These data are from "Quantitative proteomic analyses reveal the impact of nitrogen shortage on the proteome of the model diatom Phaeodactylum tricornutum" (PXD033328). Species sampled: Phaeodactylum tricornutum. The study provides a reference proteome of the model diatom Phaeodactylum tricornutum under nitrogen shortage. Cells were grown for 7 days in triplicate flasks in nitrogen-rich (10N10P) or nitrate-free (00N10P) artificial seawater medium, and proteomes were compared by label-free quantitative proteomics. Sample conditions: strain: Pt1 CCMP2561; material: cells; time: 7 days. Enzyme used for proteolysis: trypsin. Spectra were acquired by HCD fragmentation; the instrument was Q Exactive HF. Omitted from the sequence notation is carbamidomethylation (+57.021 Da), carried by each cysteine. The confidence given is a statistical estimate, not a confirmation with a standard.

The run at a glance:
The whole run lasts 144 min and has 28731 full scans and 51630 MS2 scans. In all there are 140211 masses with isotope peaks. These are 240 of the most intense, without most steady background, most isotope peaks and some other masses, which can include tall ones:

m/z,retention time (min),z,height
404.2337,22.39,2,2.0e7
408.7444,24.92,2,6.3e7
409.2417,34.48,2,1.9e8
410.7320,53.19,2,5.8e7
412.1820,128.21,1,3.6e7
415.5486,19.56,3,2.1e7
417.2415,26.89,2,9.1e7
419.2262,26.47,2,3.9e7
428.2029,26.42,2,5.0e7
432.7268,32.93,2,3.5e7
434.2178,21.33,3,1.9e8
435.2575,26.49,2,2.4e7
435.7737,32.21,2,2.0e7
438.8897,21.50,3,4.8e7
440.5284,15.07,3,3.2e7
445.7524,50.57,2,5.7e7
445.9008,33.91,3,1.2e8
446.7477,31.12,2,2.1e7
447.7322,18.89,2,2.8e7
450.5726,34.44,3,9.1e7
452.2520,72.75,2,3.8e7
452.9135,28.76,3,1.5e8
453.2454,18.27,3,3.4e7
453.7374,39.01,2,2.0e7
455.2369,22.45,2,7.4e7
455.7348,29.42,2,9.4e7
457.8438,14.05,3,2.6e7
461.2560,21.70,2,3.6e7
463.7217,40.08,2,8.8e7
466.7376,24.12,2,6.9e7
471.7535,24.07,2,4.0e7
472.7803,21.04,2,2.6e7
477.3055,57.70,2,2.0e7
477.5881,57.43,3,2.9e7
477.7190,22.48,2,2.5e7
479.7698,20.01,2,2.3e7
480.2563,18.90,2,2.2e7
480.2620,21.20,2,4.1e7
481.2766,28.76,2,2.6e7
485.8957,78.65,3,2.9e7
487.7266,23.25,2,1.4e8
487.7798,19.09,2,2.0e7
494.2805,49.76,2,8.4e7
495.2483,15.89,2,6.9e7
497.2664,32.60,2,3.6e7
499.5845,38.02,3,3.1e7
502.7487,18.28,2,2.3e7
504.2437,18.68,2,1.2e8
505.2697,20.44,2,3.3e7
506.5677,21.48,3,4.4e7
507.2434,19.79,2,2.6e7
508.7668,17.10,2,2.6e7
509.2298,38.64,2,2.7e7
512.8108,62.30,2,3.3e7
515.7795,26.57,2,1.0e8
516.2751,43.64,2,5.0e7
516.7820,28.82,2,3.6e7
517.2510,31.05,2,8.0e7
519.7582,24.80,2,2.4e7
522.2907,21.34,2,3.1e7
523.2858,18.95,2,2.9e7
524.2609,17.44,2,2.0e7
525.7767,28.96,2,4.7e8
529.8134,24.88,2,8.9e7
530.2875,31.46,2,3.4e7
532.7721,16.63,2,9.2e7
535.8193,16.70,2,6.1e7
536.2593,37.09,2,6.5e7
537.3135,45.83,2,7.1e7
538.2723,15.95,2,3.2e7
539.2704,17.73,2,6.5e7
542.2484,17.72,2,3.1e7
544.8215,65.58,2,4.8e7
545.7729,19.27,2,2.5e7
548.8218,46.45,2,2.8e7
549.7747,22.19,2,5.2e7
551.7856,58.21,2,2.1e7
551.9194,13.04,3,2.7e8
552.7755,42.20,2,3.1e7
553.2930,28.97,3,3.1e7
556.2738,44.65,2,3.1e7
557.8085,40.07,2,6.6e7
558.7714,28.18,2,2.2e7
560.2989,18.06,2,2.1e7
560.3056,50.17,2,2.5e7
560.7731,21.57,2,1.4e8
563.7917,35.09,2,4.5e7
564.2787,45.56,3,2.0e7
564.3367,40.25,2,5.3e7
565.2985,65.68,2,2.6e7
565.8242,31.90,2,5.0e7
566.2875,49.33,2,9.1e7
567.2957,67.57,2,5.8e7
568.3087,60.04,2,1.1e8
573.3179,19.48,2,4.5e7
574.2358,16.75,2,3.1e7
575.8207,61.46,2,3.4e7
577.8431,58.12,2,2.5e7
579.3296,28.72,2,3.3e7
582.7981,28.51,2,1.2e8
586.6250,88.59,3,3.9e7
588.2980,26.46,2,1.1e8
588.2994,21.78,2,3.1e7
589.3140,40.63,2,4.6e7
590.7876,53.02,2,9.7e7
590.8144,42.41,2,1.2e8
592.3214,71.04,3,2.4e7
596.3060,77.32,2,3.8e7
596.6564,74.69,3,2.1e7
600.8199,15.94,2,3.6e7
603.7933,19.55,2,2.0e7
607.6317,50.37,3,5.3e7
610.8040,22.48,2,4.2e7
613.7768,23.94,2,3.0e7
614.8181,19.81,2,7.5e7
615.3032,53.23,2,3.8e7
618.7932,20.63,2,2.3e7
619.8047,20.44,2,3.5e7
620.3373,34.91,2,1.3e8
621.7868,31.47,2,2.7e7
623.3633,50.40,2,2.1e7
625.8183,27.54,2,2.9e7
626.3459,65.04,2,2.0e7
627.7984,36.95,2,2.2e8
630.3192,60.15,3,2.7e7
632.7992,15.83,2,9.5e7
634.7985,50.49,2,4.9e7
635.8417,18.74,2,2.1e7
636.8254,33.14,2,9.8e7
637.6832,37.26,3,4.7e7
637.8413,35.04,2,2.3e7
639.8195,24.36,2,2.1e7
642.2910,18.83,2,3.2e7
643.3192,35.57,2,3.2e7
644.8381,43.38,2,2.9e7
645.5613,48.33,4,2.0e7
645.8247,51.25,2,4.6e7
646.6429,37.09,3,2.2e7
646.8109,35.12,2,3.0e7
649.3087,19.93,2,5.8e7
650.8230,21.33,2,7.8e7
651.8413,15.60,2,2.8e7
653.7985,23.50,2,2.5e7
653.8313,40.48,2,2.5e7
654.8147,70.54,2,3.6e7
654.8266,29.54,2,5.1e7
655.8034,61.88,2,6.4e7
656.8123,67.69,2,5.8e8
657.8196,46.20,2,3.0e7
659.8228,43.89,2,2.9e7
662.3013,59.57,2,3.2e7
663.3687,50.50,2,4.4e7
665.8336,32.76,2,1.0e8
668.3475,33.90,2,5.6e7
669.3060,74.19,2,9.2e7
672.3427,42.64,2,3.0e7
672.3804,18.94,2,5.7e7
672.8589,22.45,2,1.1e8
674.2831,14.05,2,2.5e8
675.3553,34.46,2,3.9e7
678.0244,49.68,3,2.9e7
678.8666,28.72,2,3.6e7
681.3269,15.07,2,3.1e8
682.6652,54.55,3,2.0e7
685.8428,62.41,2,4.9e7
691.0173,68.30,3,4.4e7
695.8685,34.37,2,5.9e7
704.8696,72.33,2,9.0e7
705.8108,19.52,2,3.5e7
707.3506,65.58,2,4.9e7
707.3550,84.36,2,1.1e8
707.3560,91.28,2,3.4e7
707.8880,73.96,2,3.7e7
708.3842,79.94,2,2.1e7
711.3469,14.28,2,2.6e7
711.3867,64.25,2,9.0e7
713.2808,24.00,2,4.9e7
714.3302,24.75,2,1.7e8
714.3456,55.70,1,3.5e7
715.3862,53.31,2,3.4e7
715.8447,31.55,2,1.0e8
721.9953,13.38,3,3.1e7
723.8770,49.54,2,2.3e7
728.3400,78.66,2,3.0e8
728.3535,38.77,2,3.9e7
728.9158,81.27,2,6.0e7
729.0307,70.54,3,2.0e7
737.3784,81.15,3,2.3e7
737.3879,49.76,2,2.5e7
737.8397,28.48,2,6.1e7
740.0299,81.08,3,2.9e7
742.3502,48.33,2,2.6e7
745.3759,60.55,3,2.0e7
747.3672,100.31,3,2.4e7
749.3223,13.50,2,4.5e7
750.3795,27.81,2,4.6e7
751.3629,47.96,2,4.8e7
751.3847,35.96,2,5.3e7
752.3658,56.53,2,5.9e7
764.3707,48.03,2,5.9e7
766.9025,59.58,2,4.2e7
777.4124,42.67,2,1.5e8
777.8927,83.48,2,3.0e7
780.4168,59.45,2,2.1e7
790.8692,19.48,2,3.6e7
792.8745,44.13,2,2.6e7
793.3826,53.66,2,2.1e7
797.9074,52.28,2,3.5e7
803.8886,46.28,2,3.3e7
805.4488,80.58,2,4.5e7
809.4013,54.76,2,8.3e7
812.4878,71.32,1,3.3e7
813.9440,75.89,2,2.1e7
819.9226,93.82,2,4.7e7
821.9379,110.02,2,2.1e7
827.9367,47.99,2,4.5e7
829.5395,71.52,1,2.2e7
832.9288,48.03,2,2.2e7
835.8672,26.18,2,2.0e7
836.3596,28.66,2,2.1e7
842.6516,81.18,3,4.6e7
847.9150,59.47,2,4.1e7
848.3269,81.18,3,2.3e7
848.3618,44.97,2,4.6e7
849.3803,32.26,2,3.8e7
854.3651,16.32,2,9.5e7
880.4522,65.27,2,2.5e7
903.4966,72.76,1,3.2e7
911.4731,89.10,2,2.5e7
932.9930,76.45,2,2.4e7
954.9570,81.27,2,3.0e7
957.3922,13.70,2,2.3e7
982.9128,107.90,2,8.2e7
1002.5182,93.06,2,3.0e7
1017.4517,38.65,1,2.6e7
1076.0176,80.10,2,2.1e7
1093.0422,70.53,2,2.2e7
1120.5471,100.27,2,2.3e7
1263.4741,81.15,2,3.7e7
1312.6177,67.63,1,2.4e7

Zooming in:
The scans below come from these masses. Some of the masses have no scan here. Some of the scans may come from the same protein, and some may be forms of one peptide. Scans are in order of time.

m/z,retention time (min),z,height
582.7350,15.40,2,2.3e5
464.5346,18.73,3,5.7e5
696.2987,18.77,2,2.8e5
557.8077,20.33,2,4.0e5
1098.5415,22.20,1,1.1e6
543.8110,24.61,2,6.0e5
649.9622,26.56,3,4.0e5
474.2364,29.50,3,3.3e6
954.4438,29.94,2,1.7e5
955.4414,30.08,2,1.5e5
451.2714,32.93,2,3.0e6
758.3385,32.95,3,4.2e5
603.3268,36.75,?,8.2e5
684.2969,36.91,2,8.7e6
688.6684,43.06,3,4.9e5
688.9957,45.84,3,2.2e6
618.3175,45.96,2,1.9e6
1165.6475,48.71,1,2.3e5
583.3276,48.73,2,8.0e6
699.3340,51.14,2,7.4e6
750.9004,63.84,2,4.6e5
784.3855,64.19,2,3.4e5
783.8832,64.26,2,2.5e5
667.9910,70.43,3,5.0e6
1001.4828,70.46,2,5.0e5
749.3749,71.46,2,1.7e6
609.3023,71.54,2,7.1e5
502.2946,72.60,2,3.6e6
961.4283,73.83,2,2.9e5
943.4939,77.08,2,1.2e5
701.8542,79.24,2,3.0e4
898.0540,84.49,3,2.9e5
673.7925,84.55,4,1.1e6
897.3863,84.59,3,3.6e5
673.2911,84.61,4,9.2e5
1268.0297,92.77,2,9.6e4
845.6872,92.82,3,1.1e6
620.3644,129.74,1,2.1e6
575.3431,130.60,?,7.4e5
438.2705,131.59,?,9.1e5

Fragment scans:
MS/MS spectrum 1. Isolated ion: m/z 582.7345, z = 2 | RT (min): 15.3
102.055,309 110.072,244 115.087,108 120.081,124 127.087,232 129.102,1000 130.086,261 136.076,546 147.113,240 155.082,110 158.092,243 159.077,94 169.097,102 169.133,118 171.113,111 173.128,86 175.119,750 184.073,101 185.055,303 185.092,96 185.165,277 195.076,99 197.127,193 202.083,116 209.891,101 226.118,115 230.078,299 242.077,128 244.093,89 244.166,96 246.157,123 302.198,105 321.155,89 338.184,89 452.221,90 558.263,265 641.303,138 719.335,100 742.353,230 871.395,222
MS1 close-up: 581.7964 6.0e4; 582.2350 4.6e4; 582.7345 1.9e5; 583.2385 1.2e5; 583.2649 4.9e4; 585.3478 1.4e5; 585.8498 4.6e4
Labelled peaks: y1 (175.119) | y2 (338.184) | y4 (558.263) | b2 (230.078) | y1-NH3 (158.092) | y2-NH3 (321.155) | y5-CH4SO (641.303) | y6-CH4SO (742.353) | y7-CH4SO (871.395) | a2 (202.083) | imm(E) (102.055) | imm(Y) (136.076)
Assignment: NDETM[+15.9949]GYYR, 0.98
From: Protein fucoxanthin chlorophyll a/c protein (PTTT1_LOCUS2598, A0A8J9T4S5)

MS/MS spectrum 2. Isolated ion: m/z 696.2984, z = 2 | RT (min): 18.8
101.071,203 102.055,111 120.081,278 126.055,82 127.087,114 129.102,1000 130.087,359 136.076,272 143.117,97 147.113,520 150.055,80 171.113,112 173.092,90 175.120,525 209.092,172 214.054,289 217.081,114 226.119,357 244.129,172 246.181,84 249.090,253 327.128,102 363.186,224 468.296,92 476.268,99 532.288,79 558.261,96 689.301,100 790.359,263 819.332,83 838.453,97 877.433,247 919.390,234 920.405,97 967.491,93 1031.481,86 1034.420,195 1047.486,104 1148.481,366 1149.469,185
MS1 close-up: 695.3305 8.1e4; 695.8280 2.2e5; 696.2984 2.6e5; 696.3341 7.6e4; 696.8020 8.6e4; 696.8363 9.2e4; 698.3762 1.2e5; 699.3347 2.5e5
Labelled peaks: y1 (175.120) | y4 (558.261) | y5 (689.301) | y6 (790.359) | y7 (919.390) | y8 (1034.420) | y9 (1148.481) | b2 (244.129) | b2-H2O (226.119) | imm(E) (102.055) | imm(Y) (136.076)
Assignment: DKNDETMGYYR, 0.99
From: Protein fucoxanthin chlorophyll a/c protein (PTTT1_LOCUS2598, A0A8J9T4S5)

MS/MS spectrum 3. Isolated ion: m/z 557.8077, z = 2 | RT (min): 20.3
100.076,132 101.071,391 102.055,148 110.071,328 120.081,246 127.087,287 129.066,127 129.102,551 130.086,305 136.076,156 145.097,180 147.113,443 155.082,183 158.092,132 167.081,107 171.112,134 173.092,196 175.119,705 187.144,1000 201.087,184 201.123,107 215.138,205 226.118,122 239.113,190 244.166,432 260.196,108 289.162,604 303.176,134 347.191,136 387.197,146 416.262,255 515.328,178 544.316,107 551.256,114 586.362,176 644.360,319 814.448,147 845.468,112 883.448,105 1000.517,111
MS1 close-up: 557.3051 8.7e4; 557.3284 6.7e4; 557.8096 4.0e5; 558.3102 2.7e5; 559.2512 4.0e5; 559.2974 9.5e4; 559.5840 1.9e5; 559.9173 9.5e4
Labelled peaks: y1 (175.119) | y2 (303.176) | y3 (416.262) | y4 (515.328) | y5 (586.362) | y7 (814.448) | y9 (1000.517) | b2 (171.112) | y1-NH3 (158.092) | imm(Q) (101.071) | imm(E) (102.055)
Assignment: LGENNAVLQR with an M+1 precursor, 0.90
From: phosphoenolpyruvate carboxylase (ptpepc2, F1SXA2)

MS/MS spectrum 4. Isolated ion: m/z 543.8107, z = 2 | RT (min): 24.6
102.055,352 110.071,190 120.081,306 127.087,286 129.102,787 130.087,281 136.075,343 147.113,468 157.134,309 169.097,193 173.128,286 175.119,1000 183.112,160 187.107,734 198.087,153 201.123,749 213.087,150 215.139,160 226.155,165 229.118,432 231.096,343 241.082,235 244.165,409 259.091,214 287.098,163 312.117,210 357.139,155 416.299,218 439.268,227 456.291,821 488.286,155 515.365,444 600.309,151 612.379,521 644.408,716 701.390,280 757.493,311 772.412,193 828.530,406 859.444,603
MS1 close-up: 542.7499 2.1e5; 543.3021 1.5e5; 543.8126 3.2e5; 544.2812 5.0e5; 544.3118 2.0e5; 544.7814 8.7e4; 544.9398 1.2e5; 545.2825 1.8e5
Labelled peaks: y1 (175.119) | y3 (416.299) | y4 (515.365) | y5 (644.408) | y6 (757.493) | y7 (828.530) | b2 (259.091) | b2-H2O (241.082) | b3-H2O (312.117) | a1 (102.055) | a2 (231.096)
Assignment: EEALEVIKR, 0.99
From: Aminoacyl-transfer RNA synthetases class-II family profile domain-containing protein (PHATRDRAFT_44902, B7FW24)

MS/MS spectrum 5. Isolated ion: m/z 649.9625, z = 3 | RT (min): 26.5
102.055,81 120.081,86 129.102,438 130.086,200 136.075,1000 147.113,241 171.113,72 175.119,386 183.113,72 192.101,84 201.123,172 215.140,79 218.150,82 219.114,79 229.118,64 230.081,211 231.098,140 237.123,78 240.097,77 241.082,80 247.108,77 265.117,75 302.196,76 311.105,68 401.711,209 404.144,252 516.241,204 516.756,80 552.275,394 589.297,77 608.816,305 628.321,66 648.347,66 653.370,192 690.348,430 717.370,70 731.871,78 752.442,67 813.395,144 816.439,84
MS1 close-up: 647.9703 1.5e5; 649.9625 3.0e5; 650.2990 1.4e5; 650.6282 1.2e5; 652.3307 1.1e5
Labelled peaks: y1 (175.119) | y5 (589.297) | y7²⁺ (401.711) | y9²⁺ (516.756) | y10²⁺ (552.275) | y11²⁺ (608.816) | y12²⁺ (690.348) | b2-H2O (241.082) | b3-H2O (404.144) | a1 (102.055) | a2 (231.098) | int YM[+15.9949] (311.105) | imm(Y) (136.075)
Assignment: EEYM[+15.9949]YIATEGRPETSR, 0.90
From: Uncharacterized protein (PHATRDRAFT_50592, B7GEL9)

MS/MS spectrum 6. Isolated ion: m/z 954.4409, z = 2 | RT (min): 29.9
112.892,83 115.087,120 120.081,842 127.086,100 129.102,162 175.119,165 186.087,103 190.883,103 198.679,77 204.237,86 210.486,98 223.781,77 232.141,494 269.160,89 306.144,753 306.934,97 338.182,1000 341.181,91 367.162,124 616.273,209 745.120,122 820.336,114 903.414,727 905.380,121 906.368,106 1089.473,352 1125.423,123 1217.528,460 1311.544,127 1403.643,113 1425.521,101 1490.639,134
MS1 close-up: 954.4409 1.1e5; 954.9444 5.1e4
Labelled peaks: y1 (175.119) | y2 (232.141) | y8 (903.414) | y10 (1089.473) | y12 (1217.528) | b3 (306.144) | int GQ (186.087) | imm(F) (120.081)
Assignment: SAFLSGQGAGEPQTTEDGR, 0.90
From: Uncharacterized protein (PHATRDRAFT_50592, B7GEL9)

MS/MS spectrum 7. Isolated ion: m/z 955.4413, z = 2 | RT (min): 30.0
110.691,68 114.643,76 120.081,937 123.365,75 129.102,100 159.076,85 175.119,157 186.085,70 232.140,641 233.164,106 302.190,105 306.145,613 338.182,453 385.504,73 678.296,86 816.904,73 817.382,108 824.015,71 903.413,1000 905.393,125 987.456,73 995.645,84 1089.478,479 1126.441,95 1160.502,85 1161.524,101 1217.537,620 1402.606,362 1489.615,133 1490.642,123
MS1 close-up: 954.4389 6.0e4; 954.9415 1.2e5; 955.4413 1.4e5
Labelled peaks: y1 (175.119) | y2 (232.140) | y6 (678.296) | y8 (903.413) | y10 (1089.478) | y12 (1217.537) | y14 (1402.606) | b2 (159.076) | b3 (306.145) | b11-H2O (987.456) | int GQ (186.085) | imm(F) (120.081)
Assignment: SAFLSGQGAGEPQTTEDGR with an M+2 precursor, 0.99
From: Uncharacterized protein (PHATRDRAFT_50592, B7GEL9)

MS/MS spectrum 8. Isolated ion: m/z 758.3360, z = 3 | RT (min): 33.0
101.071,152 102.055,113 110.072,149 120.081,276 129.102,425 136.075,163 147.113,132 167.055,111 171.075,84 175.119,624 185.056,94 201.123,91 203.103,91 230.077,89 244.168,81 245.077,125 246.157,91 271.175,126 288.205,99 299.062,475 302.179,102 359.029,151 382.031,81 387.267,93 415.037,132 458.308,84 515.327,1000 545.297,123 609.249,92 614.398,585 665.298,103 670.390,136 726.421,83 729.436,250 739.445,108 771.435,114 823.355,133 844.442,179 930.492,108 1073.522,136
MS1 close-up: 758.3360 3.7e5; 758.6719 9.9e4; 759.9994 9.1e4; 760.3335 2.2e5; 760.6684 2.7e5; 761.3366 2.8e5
Labelled peaks: y1 (175.119) | y2 (288.205) | y3 (387.267) | y4 (458.308) | y5 (515.327) | y6 (614.398) | y7 (729.436) | y8 (844.442) | y10 (1073.522) | y2-NH3 (271.175) | b6-H2O (665.298) | b8-H2O (823.355) | a1 (102.055) | a2 (203.103) | int TV (201.123) | int ND (230.077) | int DE (245.077) | imm(H) (110.072)
Assignment: ETVHTDGTNDEDNDDVGAVLR with an M+1 precursor, 0.85
From: Uncharacterized protein (PHATRDRAFT_48652, B7G803)

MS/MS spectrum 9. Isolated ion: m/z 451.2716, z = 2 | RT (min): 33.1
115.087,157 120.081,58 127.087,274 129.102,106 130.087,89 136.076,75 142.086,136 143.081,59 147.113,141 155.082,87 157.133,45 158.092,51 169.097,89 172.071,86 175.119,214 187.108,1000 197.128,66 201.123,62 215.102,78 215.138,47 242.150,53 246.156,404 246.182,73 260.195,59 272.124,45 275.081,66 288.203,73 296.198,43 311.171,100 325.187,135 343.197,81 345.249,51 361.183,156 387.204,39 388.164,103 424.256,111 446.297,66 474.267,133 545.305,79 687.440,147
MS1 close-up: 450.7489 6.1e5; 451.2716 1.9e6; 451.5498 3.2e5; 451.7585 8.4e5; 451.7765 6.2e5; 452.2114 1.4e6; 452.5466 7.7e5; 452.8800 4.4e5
Labelled peaks: y1 (147.113) | y2 (246.182) | y3 (345.249) | y4 (446.297) | y7 (687.440) | b2 (215.102) | b3 (272.124) | y1-H2O (129.102) | y1-NH3 (130.087) | y4-NH3²⁺ (215.138) | a2 (187.108) | int GAI (242.150) | int GAIT (343.197)
Assignment: DVGAITVVK, 0.99
From: Copine (PHATRDRAFT_13587, B7G1Z1)

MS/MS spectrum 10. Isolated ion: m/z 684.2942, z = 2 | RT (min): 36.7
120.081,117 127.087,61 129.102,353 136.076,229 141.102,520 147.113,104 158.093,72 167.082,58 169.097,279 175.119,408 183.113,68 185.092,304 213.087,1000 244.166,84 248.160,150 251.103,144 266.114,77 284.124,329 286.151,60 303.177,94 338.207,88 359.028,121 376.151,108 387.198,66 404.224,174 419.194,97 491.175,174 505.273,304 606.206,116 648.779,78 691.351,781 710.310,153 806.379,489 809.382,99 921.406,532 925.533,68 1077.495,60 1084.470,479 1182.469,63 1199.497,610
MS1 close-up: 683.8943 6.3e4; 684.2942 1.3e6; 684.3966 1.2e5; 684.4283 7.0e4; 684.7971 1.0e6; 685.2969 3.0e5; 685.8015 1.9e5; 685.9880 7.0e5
Labelled peaks: y1 (175.119) | y2 (303.177) | y3 (404.224) | y4 (505.273) | y5 (691.351) | y6 (806.379) | y7 (921.406) | y8 (1084.470) | y9 (1199.497) | y10²⁺ (648.779) | b2 (169.097) | b3 (284.124) | y1-NH3 (158.093) | y2-NH3 (286.151) | y3-NH3 (387.198) | y9-NH3 (1182.469) | b3-H2O (266.114) | a2 (141.102) | int PD-CO (185.092) | int PD (213.087) | int PDY (376.151) | int PDYD (491.175) | int PDYDD (606.206) | imm(Y) (136.076)
Assignment: APDYDDWTTQR, 0.99
From: Aminoacyl-transfer RNA synthetases class-II family profile domain-containing protein (PHATRDRAFT_44902, B7FW24)

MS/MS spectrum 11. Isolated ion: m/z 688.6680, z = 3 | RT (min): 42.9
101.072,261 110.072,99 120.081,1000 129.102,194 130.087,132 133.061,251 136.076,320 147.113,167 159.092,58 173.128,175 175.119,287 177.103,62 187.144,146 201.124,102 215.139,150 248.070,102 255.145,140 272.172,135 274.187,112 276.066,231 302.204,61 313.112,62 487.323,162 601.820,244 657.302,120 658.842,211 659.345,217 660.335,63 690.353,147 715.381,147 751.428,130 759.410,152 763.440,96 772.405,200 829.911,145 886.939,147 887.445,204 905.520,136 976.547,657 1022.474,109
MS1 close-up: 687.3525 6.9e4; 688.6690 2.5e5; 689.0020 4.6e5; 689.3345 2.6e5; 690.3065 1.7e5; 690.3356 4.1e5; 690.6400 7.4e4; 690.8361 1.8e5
Labelled peaks: y1 (175.119) | y2 (272.172) | y7 (759.410) | y11²⁺ (601.820) | y12²⁺ (658.842) | y13²⁺ (715.381) | y14²⁺ (772.405) | y15²⁺ (829.911) | y16²⁺ (886.939) | y2-NH3 (255.145) | imm(F) (120.081) | y12²⁺ 13C (659.345) | y16²⁺ 13C (887.445)
Assignment: SGFNDNLNGTERPATFAPR, 0.99
From: Aminoacyl-transfer RNA synthetases class-II family profile domain-containing protein (PHATRDRAFT_44902, B7FW24)

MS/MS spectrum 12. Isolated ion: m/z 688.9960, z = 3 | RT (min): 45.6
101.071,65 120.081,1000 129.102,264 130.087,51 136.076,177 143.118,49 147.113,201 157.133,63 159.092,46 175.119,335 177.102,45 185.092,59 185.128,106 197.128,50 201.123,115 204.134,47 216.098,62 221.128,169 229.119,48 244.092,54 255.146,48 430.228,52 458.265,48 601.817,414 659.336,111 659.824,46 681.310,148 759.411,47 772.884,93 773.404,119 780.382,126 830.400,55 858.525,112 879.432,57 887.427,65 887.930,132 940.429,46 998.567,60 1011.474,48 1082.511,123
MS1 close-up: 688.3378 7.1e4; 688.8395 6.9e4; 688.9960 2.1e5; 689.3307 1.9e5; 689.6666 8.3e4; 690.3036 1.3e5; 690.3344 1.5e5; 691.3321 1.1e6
Compared with scan 11, the neutral mass is about 0.98 Da heavier. Shared peaks include that scan's y1, y7 and y11²⁺. Shifted by that mass, divided by the ion's charge: scan 11's y12²⁺ to 659.336, y14²⁺ to 772.884, y15²⁺ to 830.400, y16²⁺ to 887.427.
Labelled peaks: y1 (175.119) | y7 (759.411) | y8²⁺ (458.265) | y11²⁺ (601.817) | y12²⁺ (659.336) | y14²⁺ (772.884) | y15²⁺ (830.400) | y16²⁺ (887.427) | y2-NH3 (255.146) | int LN[+0.9840]-CO (201.123) | int LN[+0.9840] (229.119) | imm(F) (120.081) | y16²⁺ 13C (887.930)
Assignment: SGFNDNLN[+0.9840]GTERPATFAPR, 0.90
From: Aminoacyl-transfer RNA synthetases class-II family profile domain-containing protein (PHATRDRAFT_44902, B7FW24)

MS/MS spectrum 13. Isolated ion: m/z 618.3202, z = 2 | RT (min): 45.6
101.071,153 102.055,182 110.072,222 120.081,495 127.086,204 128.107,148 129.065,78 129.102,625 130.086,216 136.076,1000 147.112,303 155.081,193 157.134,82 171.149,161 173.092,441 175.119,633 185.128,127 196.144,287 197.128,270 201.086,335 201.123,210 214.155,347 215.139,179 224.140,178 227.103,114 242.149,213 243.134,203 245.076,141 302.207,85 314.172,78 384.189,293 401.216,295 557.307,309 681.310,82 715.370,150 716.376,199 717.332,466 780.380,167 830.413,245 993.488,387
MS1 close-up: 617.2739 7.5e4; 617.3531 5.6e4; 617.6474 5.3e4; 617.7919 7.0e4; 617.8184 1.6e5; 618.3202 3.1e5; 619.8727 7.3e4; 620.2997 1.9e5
Labelled peaks: y1 (175.119) | y3 (401.216) | y5 (557.307) | y6 (717.332) | y7 (830.413) | y8 (993.488) | b2 (242.149) | y3-NH3 (384.189) | b2-H2O (224.140) | a1 (101.071) | a2 (214.155) | int VP (197.128) | int PE (227.103) | imm(E) (102.055) | imm(Y) (136.076)
Assignment: QLYLCGVPER with an M+1 precursor, 0.99
From: Aminoacyl-transfer RNA synthetases class-II family profile domain-containing protein (PHATRDRAFT_44902, B7FW24)

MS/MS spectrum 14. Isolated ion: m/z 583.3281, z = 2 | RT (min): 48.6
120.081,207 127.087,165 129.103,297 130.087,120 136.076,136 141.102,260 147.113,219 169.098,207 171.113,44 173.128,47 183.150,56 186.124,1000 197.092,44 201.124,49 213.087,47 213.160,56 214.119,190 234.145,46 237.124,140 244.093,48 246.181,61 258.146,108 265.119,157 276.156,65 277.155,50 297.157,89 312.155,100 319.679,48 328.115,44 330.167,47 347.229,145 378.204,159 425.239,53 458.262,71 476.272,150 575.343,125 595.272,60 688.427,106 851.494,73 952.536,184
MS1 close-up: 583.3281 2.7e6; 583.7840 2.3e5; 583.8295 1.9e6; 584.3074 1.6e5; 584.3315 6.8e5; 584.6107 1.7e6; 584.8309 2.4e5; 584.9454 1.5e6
Labelled peaks: y1 (147.113) | y2 (246.181) | y3 (347.229) | y4 (476.272) | y5 (575.343) | y6 (688.427) | y7 (851.494) | y8 (952.536) | b2 (214.119) | y1-H2O (129.103) | y1-NH3 (130.087) | y4-H2O (458.262) | b2-NH3 (197.092) | b3-H2O (297.157) | a2 (186.124) | int VT-CO (173.128) | int VT (201.124) | int LV (213.160) | int TY-CO (237.124) | int TY (265.119) | int YL (277.155) | int VET-H2O (312.155) | int VET (330.167) | int TYL (378.204) | imm(Y) (136.076)
Assignment: NVTYLVETVK, 0.99
From: Aminoacyl-transfer RNA synthetases class-II family profile domain-containing protein (PHATRDRAFT_44902, B7FW24)

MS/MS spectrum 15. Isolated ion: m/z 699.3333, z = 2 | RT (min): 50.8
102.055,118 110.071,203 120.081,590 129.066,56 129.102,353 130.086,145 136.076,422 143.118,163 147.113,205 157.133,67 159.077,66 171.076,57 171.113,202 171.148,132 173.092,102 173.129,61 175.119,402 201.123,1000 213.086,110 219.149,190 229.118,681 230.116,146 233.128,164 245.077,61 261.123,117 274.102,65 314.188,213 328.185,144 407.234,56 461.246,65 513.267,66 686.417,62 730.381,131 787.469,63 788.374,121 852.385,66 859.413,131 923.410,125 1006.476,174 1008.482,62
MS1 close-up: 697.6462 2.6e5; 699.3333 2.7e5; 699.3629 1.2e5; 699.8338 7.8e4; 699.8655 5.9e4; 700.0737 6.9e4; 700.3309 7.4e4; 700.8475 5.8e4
Labelled peaks: y1 (147.113) | y3 (407.234) | y7 (852.385) | y8 (923.410) | b2 (229.118) | b3 (328.185) | y1-H2O (129.102) | y1-NH3 (130.086) | y7-CH4SO (788.374) | y8-CH4SO (859.413) | y9-CH4SO (1006.476) | a2 (201.123) | imm(F) (120.081)
Assignment: DIVFANTDDM[+15.9949]IK, 0.99
From: Aminoacyl-transfer RNA synthetases class-II family profile domain-containing protein (PHATRDRAFT_44902, B7FW24)

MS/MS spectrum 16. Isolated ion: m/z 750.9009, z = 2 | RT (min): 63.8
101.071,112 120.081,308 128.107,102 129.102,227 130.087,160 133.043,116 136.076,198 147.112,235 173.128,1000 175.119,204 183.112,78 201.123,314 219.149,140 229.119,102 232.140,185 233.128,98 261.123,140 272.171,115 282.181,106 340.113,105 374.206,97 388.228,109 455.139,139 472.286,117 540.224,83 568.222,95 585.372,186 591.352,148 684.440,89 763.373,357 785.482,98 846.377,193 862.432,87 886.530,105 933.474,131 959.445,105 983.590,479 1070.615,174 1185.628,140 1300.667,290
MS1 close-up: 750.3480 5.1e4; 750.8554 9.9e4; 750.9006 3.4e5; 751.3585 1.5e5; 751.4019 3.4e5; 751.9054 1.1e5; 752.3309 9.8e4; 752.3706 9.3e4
Labelled peaks: y1 (175.119) | y2 (272.171) | y4 (472.286) | y5 (585.372) | y6 (684.440) | y7 (785.482) | y8 (886.530) | y9 (983.590) | y10 (1070.615) | y11 (1185.628) | y12 (1300.667) | b2 (201.123) | b2-H2O (183.112) | a2 (173.128)
Assignment: TVDDSPTTVLSLPR, 0.99
From: Uncharacterized protein (PHATRDRAFT_50592, B7GEL9)

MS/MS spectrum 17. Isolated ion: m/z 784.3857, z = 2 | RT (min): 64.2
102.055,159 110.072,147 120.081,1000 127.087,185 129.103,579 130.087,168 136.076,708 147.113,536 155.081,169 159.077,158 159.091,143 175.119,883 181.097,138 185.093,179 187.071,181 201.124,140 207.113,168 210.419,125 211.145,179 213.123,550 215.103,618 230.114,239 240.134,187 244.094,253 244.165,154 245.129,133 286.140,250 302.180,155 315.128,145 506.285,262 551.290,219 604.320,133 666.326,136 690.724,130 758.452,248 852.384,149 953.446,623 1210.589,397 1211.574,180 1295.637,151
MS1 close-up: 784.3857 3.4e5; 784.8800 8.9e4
Labelled peaks: y1 (175.119) | y4 (551.290) | y5 (666.326) | y7 (953.446) | y10 (1210.589) | b2 (215.103) | b3 (286.140) | b12-H2O (1211.574) | int DAAG (315.128) | imm(Y) (136.076) | imm(W) (159.091)
Assignment: VDAAGSLTWDNVYR with an M+1 precursor, 0.99
From: Copine (PHATRDRAFT_13587, B7G1Z1)

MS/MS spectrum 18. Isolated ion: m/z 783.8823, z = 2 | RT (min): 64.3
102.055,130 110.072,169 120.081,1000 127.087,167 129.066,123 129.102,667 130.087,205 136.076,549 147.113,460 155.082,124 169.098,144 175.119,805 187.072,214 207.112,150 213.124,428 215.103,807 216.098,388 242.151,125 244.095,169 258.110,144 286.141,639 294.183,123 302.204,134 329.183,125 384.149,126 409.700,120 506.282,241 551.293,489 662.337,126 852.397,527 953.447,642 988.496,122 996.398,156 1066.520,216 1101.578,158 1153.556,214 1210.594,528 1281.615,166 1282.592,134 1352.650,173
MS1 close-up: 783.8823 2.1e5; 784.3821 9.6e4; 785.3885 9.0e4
Labelled peaks: y1 (175.119) | y4 (551.293) | y6 (852.397) | y7 (953.447) | y8 (1066.520) | y9 (1153.556) | y10 (1210.594) | y11 (1281.615) | y12 (1352.650) | b2 (215.103) | b3 (286.141) | int AG (129.066) | int DA (187.072) | int AGS (216.098) | int DAA (258.110) | int AGSL (329.183) | imm(Y) (136.076)
Assignment: VDAAGSLTWDNVYR, 0.99
From: Copine (PHATRDRAFT_13587, B7G1Z1)

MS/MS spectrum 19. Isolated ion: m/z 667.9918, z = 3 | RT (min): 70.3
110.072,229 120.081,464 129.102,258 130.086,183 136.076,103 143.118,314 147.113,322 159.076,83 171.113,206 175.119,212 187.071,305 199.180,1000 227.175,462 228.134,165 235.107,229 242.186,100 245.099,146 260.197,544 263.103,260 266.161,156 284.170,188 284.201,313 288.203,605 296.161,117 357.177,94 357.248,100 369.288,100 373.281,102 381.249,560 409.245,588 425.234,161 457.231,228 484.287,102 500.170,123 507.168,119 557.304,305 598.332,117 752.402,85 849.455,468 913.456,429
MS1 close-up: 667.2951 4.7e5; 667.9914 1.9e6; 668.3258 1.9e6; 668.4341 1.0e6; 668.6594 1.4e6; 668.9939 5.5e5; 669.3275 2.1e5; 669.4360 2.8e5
Labelled peaks: y1 (147.113) | y2 (284.170) | y4 (484.287) | y5 (598.332) | y8 (913.456) | y8²⁺ (457.231) | b2 (227.175) | y1-H2O (129.102) | y1-NH3 (130.086) | y2-H2O (266.161) | y7-CH4SO (752.402) | y8-CH4SO (849.455) | y8-CH4SO²⁺ (425.234) | a2 (199.180) | int GLG (228.134) | int GLGE (357.177) | int FDED (507.168) | imm(H) (110.072) | imm(F) (120.081)
Assignment: LLGLGEFDEDPM[+15.9949]ANSLHK, 0.90
From: Aminoacyl-transfer RNA synthetases class-II family profile domain-containing protein (PHATRDRAFT_44902, B7FW24)

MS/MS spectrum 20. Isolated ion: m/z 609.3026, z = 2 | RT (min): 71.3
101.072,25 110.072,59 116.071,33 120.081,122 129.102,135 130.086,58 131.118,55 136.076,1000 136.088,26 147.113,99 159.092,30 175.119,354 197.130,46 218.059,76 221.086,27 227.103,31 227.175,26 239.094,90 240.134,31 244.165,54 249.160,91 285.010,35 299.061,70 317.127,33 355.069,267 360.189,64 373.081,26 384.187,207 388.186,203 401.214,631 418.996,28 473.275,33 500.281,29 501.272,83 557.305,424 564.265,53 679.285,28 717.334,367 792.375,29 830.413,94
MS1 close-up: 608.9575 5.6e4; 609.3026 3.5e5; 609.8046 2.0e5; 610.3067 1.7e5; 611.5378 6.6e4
Labelled peaks: y1 (175.119) | y3 (401.214) | y4 (500.281) | y5 (557.305) | y6 (717.334) | y7 (830.413) | b3 (388.186) | b4 (501.272) | y3-NH3 (384.187) | a2 (197.130) | a3 (360.189) | a4 (473.275) | int CG (218.059) | int PE (227.103) | int CGV (317.127) | imm(Q) (101.072) | imm(Y) (136.076)
Assignment: [-17.0265]-QLYLCGVPER, 0.99
From: Aminoacyl-transfer RNA synthetases class-II family profile domain-containing protein (PHATRDRAFT_44902, B7FW24)

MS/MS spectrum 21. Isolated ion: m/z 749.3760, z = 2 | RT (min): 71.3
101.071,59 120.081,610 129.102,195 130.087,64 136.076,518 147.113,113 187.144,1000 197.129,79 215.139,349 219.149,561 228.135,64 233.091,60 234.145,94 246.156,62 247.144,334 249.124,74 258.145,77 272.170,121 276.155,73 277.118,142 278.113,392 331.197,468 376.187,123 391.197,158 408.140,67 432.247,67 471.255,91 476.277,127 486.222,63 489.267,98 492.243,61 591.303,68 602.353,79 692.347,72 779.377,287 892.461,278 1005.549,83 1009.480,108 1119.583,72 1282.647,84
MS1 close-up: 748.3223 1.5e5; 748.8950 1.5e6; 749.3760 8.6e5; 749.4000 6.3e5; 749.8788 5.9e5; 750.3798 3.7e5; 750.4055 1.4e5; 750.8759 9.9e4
Labelled peaks: y1 (147.113) | y2 (234.145) | y3 (331.197) | y4 (432.247) | y6 (602.353) | b2 (247.144) | b3 (376.187) | b4 (489.267) | b8 (1009.480) | y1-H2O (129.102) | y1-NH3 (130.087) | b4-H2O (471.255) | a2 (219.149) | int FE-CO (249.124) | int FE (277.118) | int DYE (408.140) | imm(F) (120.081) | imm(Y) (136.076)
Assignment: VFEIDYELGTPSK, 0.99
From: Copine (PHATRDRAFT_13587, B7G1Z1)
Further peaks fit a co-eluting peptide: TIYNIISTDSLEK/2 at m/z 748.90, with b2 (215.139) | y2 (276.155) | b4 (492.243) | y5 (591.303) | y6 (692.347) | y7 (779.377) | y8 (892.461) | y9 (1005.549) | y10 (1119.583) | y11 (1282.647)

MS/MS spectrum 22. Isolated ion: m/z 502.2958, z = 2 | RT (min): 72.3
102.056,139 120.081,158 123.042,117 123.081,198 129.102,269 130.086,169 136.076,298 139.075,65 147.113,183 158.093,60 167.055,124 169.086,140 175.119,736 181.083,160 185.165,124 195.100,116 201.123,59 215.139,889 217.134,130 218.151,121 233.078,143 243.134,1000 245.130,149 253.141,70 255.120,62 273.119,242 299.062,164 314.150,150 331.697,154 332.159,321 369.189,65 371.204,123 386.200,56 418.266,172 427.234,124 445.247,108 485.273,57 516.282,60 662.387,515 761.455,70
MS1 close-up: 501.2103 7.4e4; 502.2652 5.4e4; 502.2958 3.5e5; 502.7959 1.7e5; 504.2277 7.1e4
Labelled peaks: y1 (147.113) | y2 (218.151) | y4 (418.266) | y6 (662.387) | y6²⁺ (331.697) | y7 (761.455) | b2 (243.134) | y1-H2O (129.102) | y1-NH3 (130.086) | y2-NH3 (201.123) | a2 (215.139) | int PF-CO (217.134) | int PF (245.130) | int PFS-H2O (314.150) | int PFS (332.159) | int PFSL (445.247) | int PFSLA (516.282) | imm(E) (102.056) | imm(F) (120.081)
Assignment: LEVPFSLAK, 0.99
From: Aminoacyl-transfer RNA synthetases class-II family profile domain-containing protein (PHATRDRAFT_44902, B7FW24)

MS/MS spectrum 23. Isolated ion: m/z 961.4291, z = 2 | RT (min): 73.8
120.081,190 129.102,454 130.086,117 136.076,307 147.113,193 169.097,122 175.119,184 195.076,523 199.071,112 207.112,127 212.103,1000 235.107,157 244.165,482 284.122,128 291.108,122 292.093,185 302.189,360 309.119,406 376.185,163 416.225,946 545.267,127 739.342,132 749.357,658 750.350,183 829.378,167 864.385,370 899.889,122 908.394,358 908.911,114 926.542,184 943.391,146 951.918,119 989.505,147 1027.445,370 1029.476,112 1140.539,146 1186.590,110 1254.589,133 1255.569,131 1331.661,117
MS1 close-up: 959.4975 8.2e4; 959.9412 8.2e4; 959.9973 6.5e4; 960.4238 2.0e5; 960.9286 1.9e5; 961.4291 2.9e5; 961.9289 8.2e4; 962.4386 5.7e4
Labelled peaks: y1 (175.119) | y4 (416.225) | y5 (545.267) | y7 (749.357) | y8 (864.385) | y9 (1027.445) | y10 (1140.539) | precursor-NH3²⁺ (951.918) | imm(F) (120.081) | imm(Y) (136.076)
Assignment: GSESTGFNLYDGFEPSGR with an M+2 precursor, 0.90
From: tyrosine--tRNA ligase (PHATRDRAFT_45368, B7FXF6)

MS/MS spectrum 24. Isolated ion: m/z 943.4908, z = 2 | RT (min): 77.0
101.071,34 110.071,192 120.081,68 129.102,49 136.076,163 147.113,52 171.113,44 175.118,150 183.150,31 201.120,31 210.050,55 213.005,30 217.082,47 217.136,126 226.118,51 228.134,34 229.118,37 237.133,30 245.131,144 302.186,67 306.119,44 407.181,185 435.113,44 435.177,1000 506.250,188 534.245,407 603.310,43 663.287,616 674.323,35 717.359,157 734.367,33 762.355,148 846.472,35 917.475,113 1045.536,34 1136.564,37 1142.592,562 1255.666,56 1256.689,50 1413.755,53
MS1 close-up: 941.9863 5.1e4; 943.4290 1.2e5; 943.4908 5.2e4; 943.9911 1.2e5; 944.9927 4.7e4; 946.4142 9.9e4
Labelled peaks: y1 (175.118) | y6 (603.310) | y8 (717.359) | y10 (917.475) | y11 (1045.536) | y12 (1142.592) | y13 (1255.666) | y15 (1413.755) | b2 (245.131) | a2 (217.136) | int IGG (228.134) | imm(Q) (101.071)
Assignment: MLLDGTLPQSIGGGVGQSR, 0.99
From: Aminoacyl-transfer RNA synthetases class-II family profile domain-containing protein (PHATRDRAFT_44902, B7FW24)

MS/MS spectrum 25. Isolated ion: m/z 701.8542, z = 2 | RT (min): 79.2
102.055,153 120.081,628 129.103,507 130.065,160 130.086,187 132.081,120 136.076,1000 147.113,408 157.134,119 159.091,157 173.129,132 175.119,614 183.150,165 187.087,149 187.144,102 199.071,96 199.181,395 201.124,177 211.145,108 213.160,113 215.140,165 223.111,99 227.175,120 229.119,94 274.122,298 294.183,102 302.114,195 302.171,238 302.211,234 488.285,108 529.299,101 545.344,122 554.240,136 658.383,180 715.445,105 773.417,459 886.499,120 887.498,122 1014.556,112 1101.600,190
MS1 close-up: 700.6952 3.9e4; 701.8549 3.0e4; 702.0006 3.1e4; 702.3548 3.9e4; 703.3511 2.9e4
Labelled peaks: y1 (175.119) | y4 (488.285) | y6 (658.383) | y7 (773.417) | y8 (886.499) | y9 (1014.556) | y10 (1101.600) | b2 (302.114) | a2 (274.122) | imm(E) (102.055) | imm(W) (159.091) | y8 13C (887.498)
Assignment: DWSQLDAVALER, 0.99
From: Uncharacterized protein (PHATRDRAFT_48652, B7G803)

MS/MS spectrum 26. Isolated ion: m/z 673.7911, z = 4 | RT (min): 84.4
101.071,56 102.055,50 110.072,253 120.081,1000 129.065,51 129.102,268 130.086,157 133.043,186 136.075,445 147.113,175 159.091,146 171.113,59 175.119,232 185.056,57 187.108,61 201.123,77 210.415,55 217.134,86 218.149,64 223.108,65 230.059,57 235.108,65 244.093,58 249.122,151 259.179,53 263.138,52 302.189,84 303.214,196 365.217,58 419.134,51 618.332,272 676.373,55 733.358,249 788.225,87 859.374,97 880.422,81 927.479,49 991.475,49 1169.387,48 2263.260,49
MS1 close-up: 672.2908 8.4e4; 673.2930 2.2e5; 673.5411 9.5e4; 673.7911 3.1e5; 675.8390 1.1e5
Labelled peaks: y1 (175.119) | y2 (303.214) | y4 (618.332) | y5 (733.358) | y6 (880.422) | y7-NH3 (991.475) | a1 (133.043) | int SL (201.123) | int DQ (244.093) | int FT (249.122) | int YV (263.138) | imm(Q) (101.071) | imm(E) (102.055) | imm(H) (110.072) | imm(F) (120.081) | imm(Y) (136.075) | imm(W) (159.091)
Assignment: CDDDVDFTHSLYVDQFDWEKR with an M+2 precursor, 0.85 / CDDDVDFTHSLYVDQ[+0.9840]FDWEKR with an M+1 precursor, 0.05
Either deamidation, or the instrument picked a heavier isotope.
From: Aminoacyl-transfer RNA synthetases class-II family profile domain-containing protein (PHATRDRAFT_44902, B7FW24)

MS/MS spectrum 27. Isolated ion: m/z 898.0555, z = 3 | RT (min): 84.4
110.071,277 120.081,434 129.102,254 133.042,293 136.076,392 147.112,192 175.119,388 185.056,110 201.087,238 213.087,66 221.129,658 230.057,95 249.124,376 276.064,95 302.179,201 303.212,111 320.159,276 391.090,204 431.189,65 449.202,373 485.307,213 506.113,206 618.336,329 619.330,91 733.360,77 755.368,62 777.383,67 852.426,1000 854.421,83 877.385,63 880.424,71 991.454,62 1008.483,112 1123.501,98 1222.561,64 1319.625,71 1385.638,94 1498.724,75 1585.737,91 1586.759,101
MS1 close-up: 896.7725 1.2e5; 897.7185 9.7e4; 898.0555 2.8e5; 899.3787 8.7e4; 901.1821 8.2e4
Labelled peaks: y1 (175.119) | y2 (303.212) | y4 (618.336) | y5 (733.360) | y6 (880.424) | y7 (1008.483) | y8 (1123.501) | y9 (1222.561) | y10 (1385.638) | y11 (1498.724) | y12 (1585.737) | b2 (276.064) | b3 (391.090) | b4 (506.113) | y7-NH3 (991.454) | a1 (133.042) | int FT-CO (221.129) | int FT (249.124) | imm(H) (110.071) | imm(F) (120.081) | imm(Y) (136.076)
Assignment: CDDDVDFTHSLYVDQFDWEKR with an M+2 precursor, 0.99
From: Aminoacyl-transfer RNA synthetases class-II family profile domain-containing protein (PHATRDRAFT_44902, B7FW24)

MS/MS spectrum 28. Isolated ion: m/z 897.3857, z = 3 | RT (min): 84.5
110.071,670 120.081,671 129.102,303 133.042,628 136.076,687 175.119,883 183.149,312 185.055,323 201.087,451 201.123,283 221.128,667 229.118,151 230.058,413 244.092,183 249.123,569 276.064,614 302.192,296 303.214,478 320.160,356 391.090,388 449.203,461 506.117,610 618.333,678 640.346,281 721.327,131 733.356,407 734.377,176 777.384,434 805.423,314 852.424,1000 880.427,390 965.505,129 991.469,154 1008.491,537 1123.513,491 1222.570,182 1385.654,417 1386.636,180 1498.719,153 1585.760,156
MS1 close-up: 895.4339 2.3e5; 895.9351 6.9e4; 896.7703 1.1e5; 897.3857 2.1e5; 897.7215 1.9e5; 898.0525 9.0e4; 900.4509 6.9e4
Labelled peaks: y1 (175.119) | y2 (303.214) | y4 (618.333) | y5 (733.356) | y6 (880.427) | y7 (1008.491) | y8 (1123.513) | y9 (1222.570) | y10 (1385.654) | y11 (1498.719) | y12 (1585.760) | b2 (276.064) | b3 (391.090) | b4 (506.117) | y7-NH3 (991.469) | a1 (133.042) | int SL (201.123) | int FT-CO (221.128) | int DQ (244.092) | int FT (249.123) | imm(H) (110.071) | imm(F) (120.081) | imm(Y) (136.076)
Assignment: CDDDVDFTHSLYVDQFDWEKR, 0.99
From: Aminoacyl-transfer RNA synthetases class-II family profile domain-containing protein (PHATRDRAFT_44902, B7FW24)

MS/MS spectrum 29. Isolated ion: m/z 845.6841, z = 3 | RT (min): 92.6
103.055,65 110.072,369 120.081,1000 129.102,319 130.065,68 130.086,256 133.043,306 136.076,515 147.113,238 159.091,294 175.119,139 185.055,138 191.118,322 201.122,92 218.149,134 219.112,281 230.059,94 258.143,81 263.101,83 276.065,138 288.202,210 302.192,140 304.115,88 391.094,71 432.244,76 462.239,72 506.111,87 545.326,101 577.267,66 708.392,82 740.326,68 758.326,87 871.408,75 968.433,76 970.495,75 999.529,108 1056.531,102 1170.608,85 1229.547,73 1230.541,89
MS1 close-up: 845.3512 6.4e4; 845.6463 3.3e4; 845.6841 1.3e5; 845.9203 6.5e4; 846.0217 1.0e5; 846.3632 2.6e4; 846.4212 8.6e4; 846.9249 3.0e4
Labelled peaks: y1 (147.113) | y3 (462.239) | y4 (577.267) | y9 (1229.547) | b2 (276.065) | b3 (391.094) | b4 (506.111) | y1-H2O (129.102) | y1-NH3 (130.086) | y2-H2O (258.143) | a1 (133.043) | int SL (201.122) | int DF (263.101) | imm(H) (110.072) | imm(F) (120.081) | imm(Y) (136.076) | imm(W) (159.091) | y9 13C (1230.541)
Assignment: CDDDVDFTHSLYVDQFDWEK with an M+1 precursor, 0.85
From: Aminoacyl-transfer RNA synthetases class-II family profile domain-containing protein (PHATRDRAFT_44902, B7FW24)

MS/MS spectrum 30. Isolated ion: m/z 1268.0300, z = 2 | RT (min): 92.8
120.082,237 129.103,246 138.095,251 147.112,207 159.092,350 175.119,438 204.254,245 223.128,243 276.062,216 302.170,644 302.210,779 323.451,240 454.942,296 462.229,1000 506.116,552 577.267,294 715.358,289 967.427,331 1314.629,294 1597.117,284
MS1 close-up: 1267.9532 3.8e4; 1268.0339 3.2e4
Labelled peaks: y1 (147.112) | y3 (462.229) | y4 (577.267) | y7 (967.427) | b2 (276.062) | b4 (506.116) | y1-H2O (129.103) | imm(F) (120.082) | imm(W) (159.092)
Assignment: CDDDVDFTHSLYVDQFDWEK with an M+1 precursor, 0.90
From: Aminoacyl-transfer RNA synthetases class-II family profile domain-containing protein (PHATRDRAFT_44902, B7FW24)

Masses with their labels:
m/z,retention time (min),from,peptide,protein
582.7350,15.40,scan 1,NDETM[+15.9949]GYYR,Protein fucoxanthin chlorophyll a/c protein (A0A8J9T4S5)
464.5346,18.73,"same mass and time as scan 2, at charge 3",DKNDETMGYYR,Protein fucoxanthin chlorophyll a/c protein (A0A8J9T4S5)
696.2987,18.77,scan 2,DKNDETMGYYR,Protein fucoxanthin chlorophyll a/c protein (A0A8J9T4S5)
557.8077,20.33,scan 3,LGENNAVLQR with an M+1 precursor,ptpepc2
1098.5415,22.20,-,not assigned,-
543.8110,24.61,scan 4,EEALEVIKR,Aminoacyl-transfer RNA synthetases class-II family profile domain-containing protein (B7FW24)
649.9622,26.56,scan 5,EEYM[+15.9949]YIATEGRPETSR,Uncharacterized protein (B7GEL9)
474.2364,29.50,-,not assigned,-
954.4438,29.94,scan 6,SAFLSGQGAGEPQTTEDGR,Uncharacterized protein (B7GEL9)
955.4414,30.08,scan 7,SAFLSGQGAGEPQTTEDGR with an M+2 precursor,Uncharacterized protein (B7GEL9)
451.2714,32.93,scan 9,DVGAITVVK,Copine (B7G1Z1)
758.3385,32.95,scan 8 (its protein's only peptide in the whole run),ETVHTDGTNDEDNDDVGAVLR with an M+1 precursor,Uncharacterized protein (B7G803) (rests on one peptide)
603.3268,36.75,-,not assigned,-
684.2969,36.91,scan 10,APDYDDWTTQR,Aminoacyl-transfer RNA synthetases class-II family profile domain-containing protein (B7FW24)
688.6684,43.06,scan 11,SGFNDNLNGTERPATFAPR,Aminoacyl-transfer RNA synthetases class-II family profile domain-containing protein (B7FW24)
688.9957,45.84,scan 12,SGFNDNLN[+0.9840]GTERPATFAPR,Aminoacyl-transfer RNA synthetases class-II family profile domain-containing protein (B7FW24)
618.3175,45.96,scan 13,QLYLCGVPER with an M+1 precursor,Aminoacyl-transfer RNA synthetases class-II family profile domain-containing protein (B7FW24)
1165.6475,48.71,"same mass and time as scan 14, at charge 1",NVTYLVETVK,Aminoacyl-transfer RNA synthetases class-II family profile domain-containing protein (B7FW24)
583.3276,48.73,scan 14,NVTYLVETVK,Aminoacyl-transfer RNA synthetases class-II family profile domain-containing protein (B7FW24)
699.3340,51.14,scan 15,DIVFANTDDM[+15.9949]IK,Aminoacyl-transfer RNA synthetases class-II family profile domain-containing protein (B7FW24)
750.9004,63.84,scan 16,TVDDSPTTVLSLPR,Uncharacterized protein (B7GEL9)
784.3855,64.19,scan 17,VDAAGSLTWDNVYR with an M+1 precursor,Copine (B7G1Z1)
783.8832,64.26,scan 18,VDAAGSLTWDNVYR,Copine (B7G1Z1)
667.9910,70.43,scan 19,LLGLGEFDEDPM[+15.9949]ANSLHK,Aminoacyl-transfer RNA synthetases class-II family profile domain-containing protein (B7FW24)
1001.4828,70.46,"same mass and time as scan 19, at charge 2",LLGLGEFDEDPM[+15.9949]ANSLHK,Aminoacyl-transfer RNA synthetases class-II family profile domain-containing protein (B7FW24)
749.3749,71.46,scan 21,VFEIDYELGTPSK,Copine (B7G1Z1)
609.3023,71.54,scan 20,[-17.0265]-QLYLCGVPER,Aminoacyl-transfer RNA synthetases class-II family profile domain-containing protein (B7FW24)
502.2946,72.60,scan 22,LEVPFSLAK,Aminoacyl-transfer RNA synthetases class-II family profile domain-containing protein (B7FW24)
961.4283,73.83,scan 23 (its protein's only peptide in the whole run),GSESTGFNLYDGFEPSGR with an M+2 precursor,tyrosine--tRNA ligase (B7FXF6) (rests on one peptide)
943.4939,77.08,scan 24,MLLDGTLPQSIGGGVGQSR,Aminoacyl-transfer RNA synthetases class-II family profile domain-containing protein (B7FW24)
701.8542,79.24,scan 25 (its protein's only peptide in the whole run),DWSQLDAVALER,Uncharacterized protein (B7G803) (rests on one peptide)
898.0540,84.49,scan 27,CDDDVDFTHSLYVDQFDWEKR with an M+2 precursor,Aminoacyl-transfer RNA synthetases class-II family profile domain-containing protein (B7FW24)
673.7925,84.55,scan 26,CDDDVDFTHSLYVDQFDWEKR with an M+2 precursor,Aminoacyl-transfer RNA synthetases class-II family profile domain-containing protein (B7FW24)
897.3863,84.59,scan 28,CDDDVDFTHSLYVDQFDWEKR,Aminoacyl-transfer RNA synthetases class-II family profile domain-containing protein (B7FW24)
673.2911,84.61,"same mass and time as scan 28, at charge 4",CDDDVDFTHSLYVDQFDWEKR,Aminoacyl-transfer RNA synthetases class-II family profile domain-containing protein (B7FW24)
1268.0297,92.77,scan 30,CDDDVDFTHSLYVDQFDWEK with an M+1 precursor,Aminoacyl-transfer RNA synthetases class-II family profile domain-containing protein (B7FW24)
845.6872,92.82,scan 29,CDDDVDFTHSLYVDQFDWEK with an M+1 precursor,Aminoacyl-transfer RNA synthetases class-II family profile domain-containing protein (B7FW24)
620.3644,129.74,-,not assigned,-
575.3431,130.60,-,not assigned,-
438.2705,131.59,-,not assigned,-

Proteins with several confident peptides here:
- Scans 1 and 2: 2 peptides of Protein fucoxanthin chlorophyll a/c protein (PTTT1_LOCUS2598, A0A8J9T4S5). These scans cover residues 55-65 of its 193 residues.
- Scans 4, 10, 11, 12, 13, 14, 15, 19, 20, 22, 24, 26, 27, 28, 29 and 30: 11 peptides of Aminoacyl-transfer RNA synthetases class-II family profile domain-containing protein (PHATRDRAFT_44902, B7FW24). These scans cover residues 36-44, 69-87, 94-102, 128-148, 155-164, 190-201, 242-252, 291-300, 308-326 and 360-377 of its 382 residues.
- Scans 5, 6, 7 and 16: 3 peptides of Uncharacterized protein (PHATRDRAFT_50592, B7GEL9). These scans cover residues 133-151, 294-307 and 368-383 of its 524 residues.
- Scans 8 and 25: 2 peptides of Uncharacterized protein (PHATRDRAFT_48652, B7G803). These scans cover residues 446-466 and 531-542 of its 933 residues.
- Scans 9, 17, 18 and 21: 3 peptides of Copine (PHATRDRAFT_13587, B7G1Z1). These scans cover residues 11-23, 110-123 and 198-206 of its 453 residues.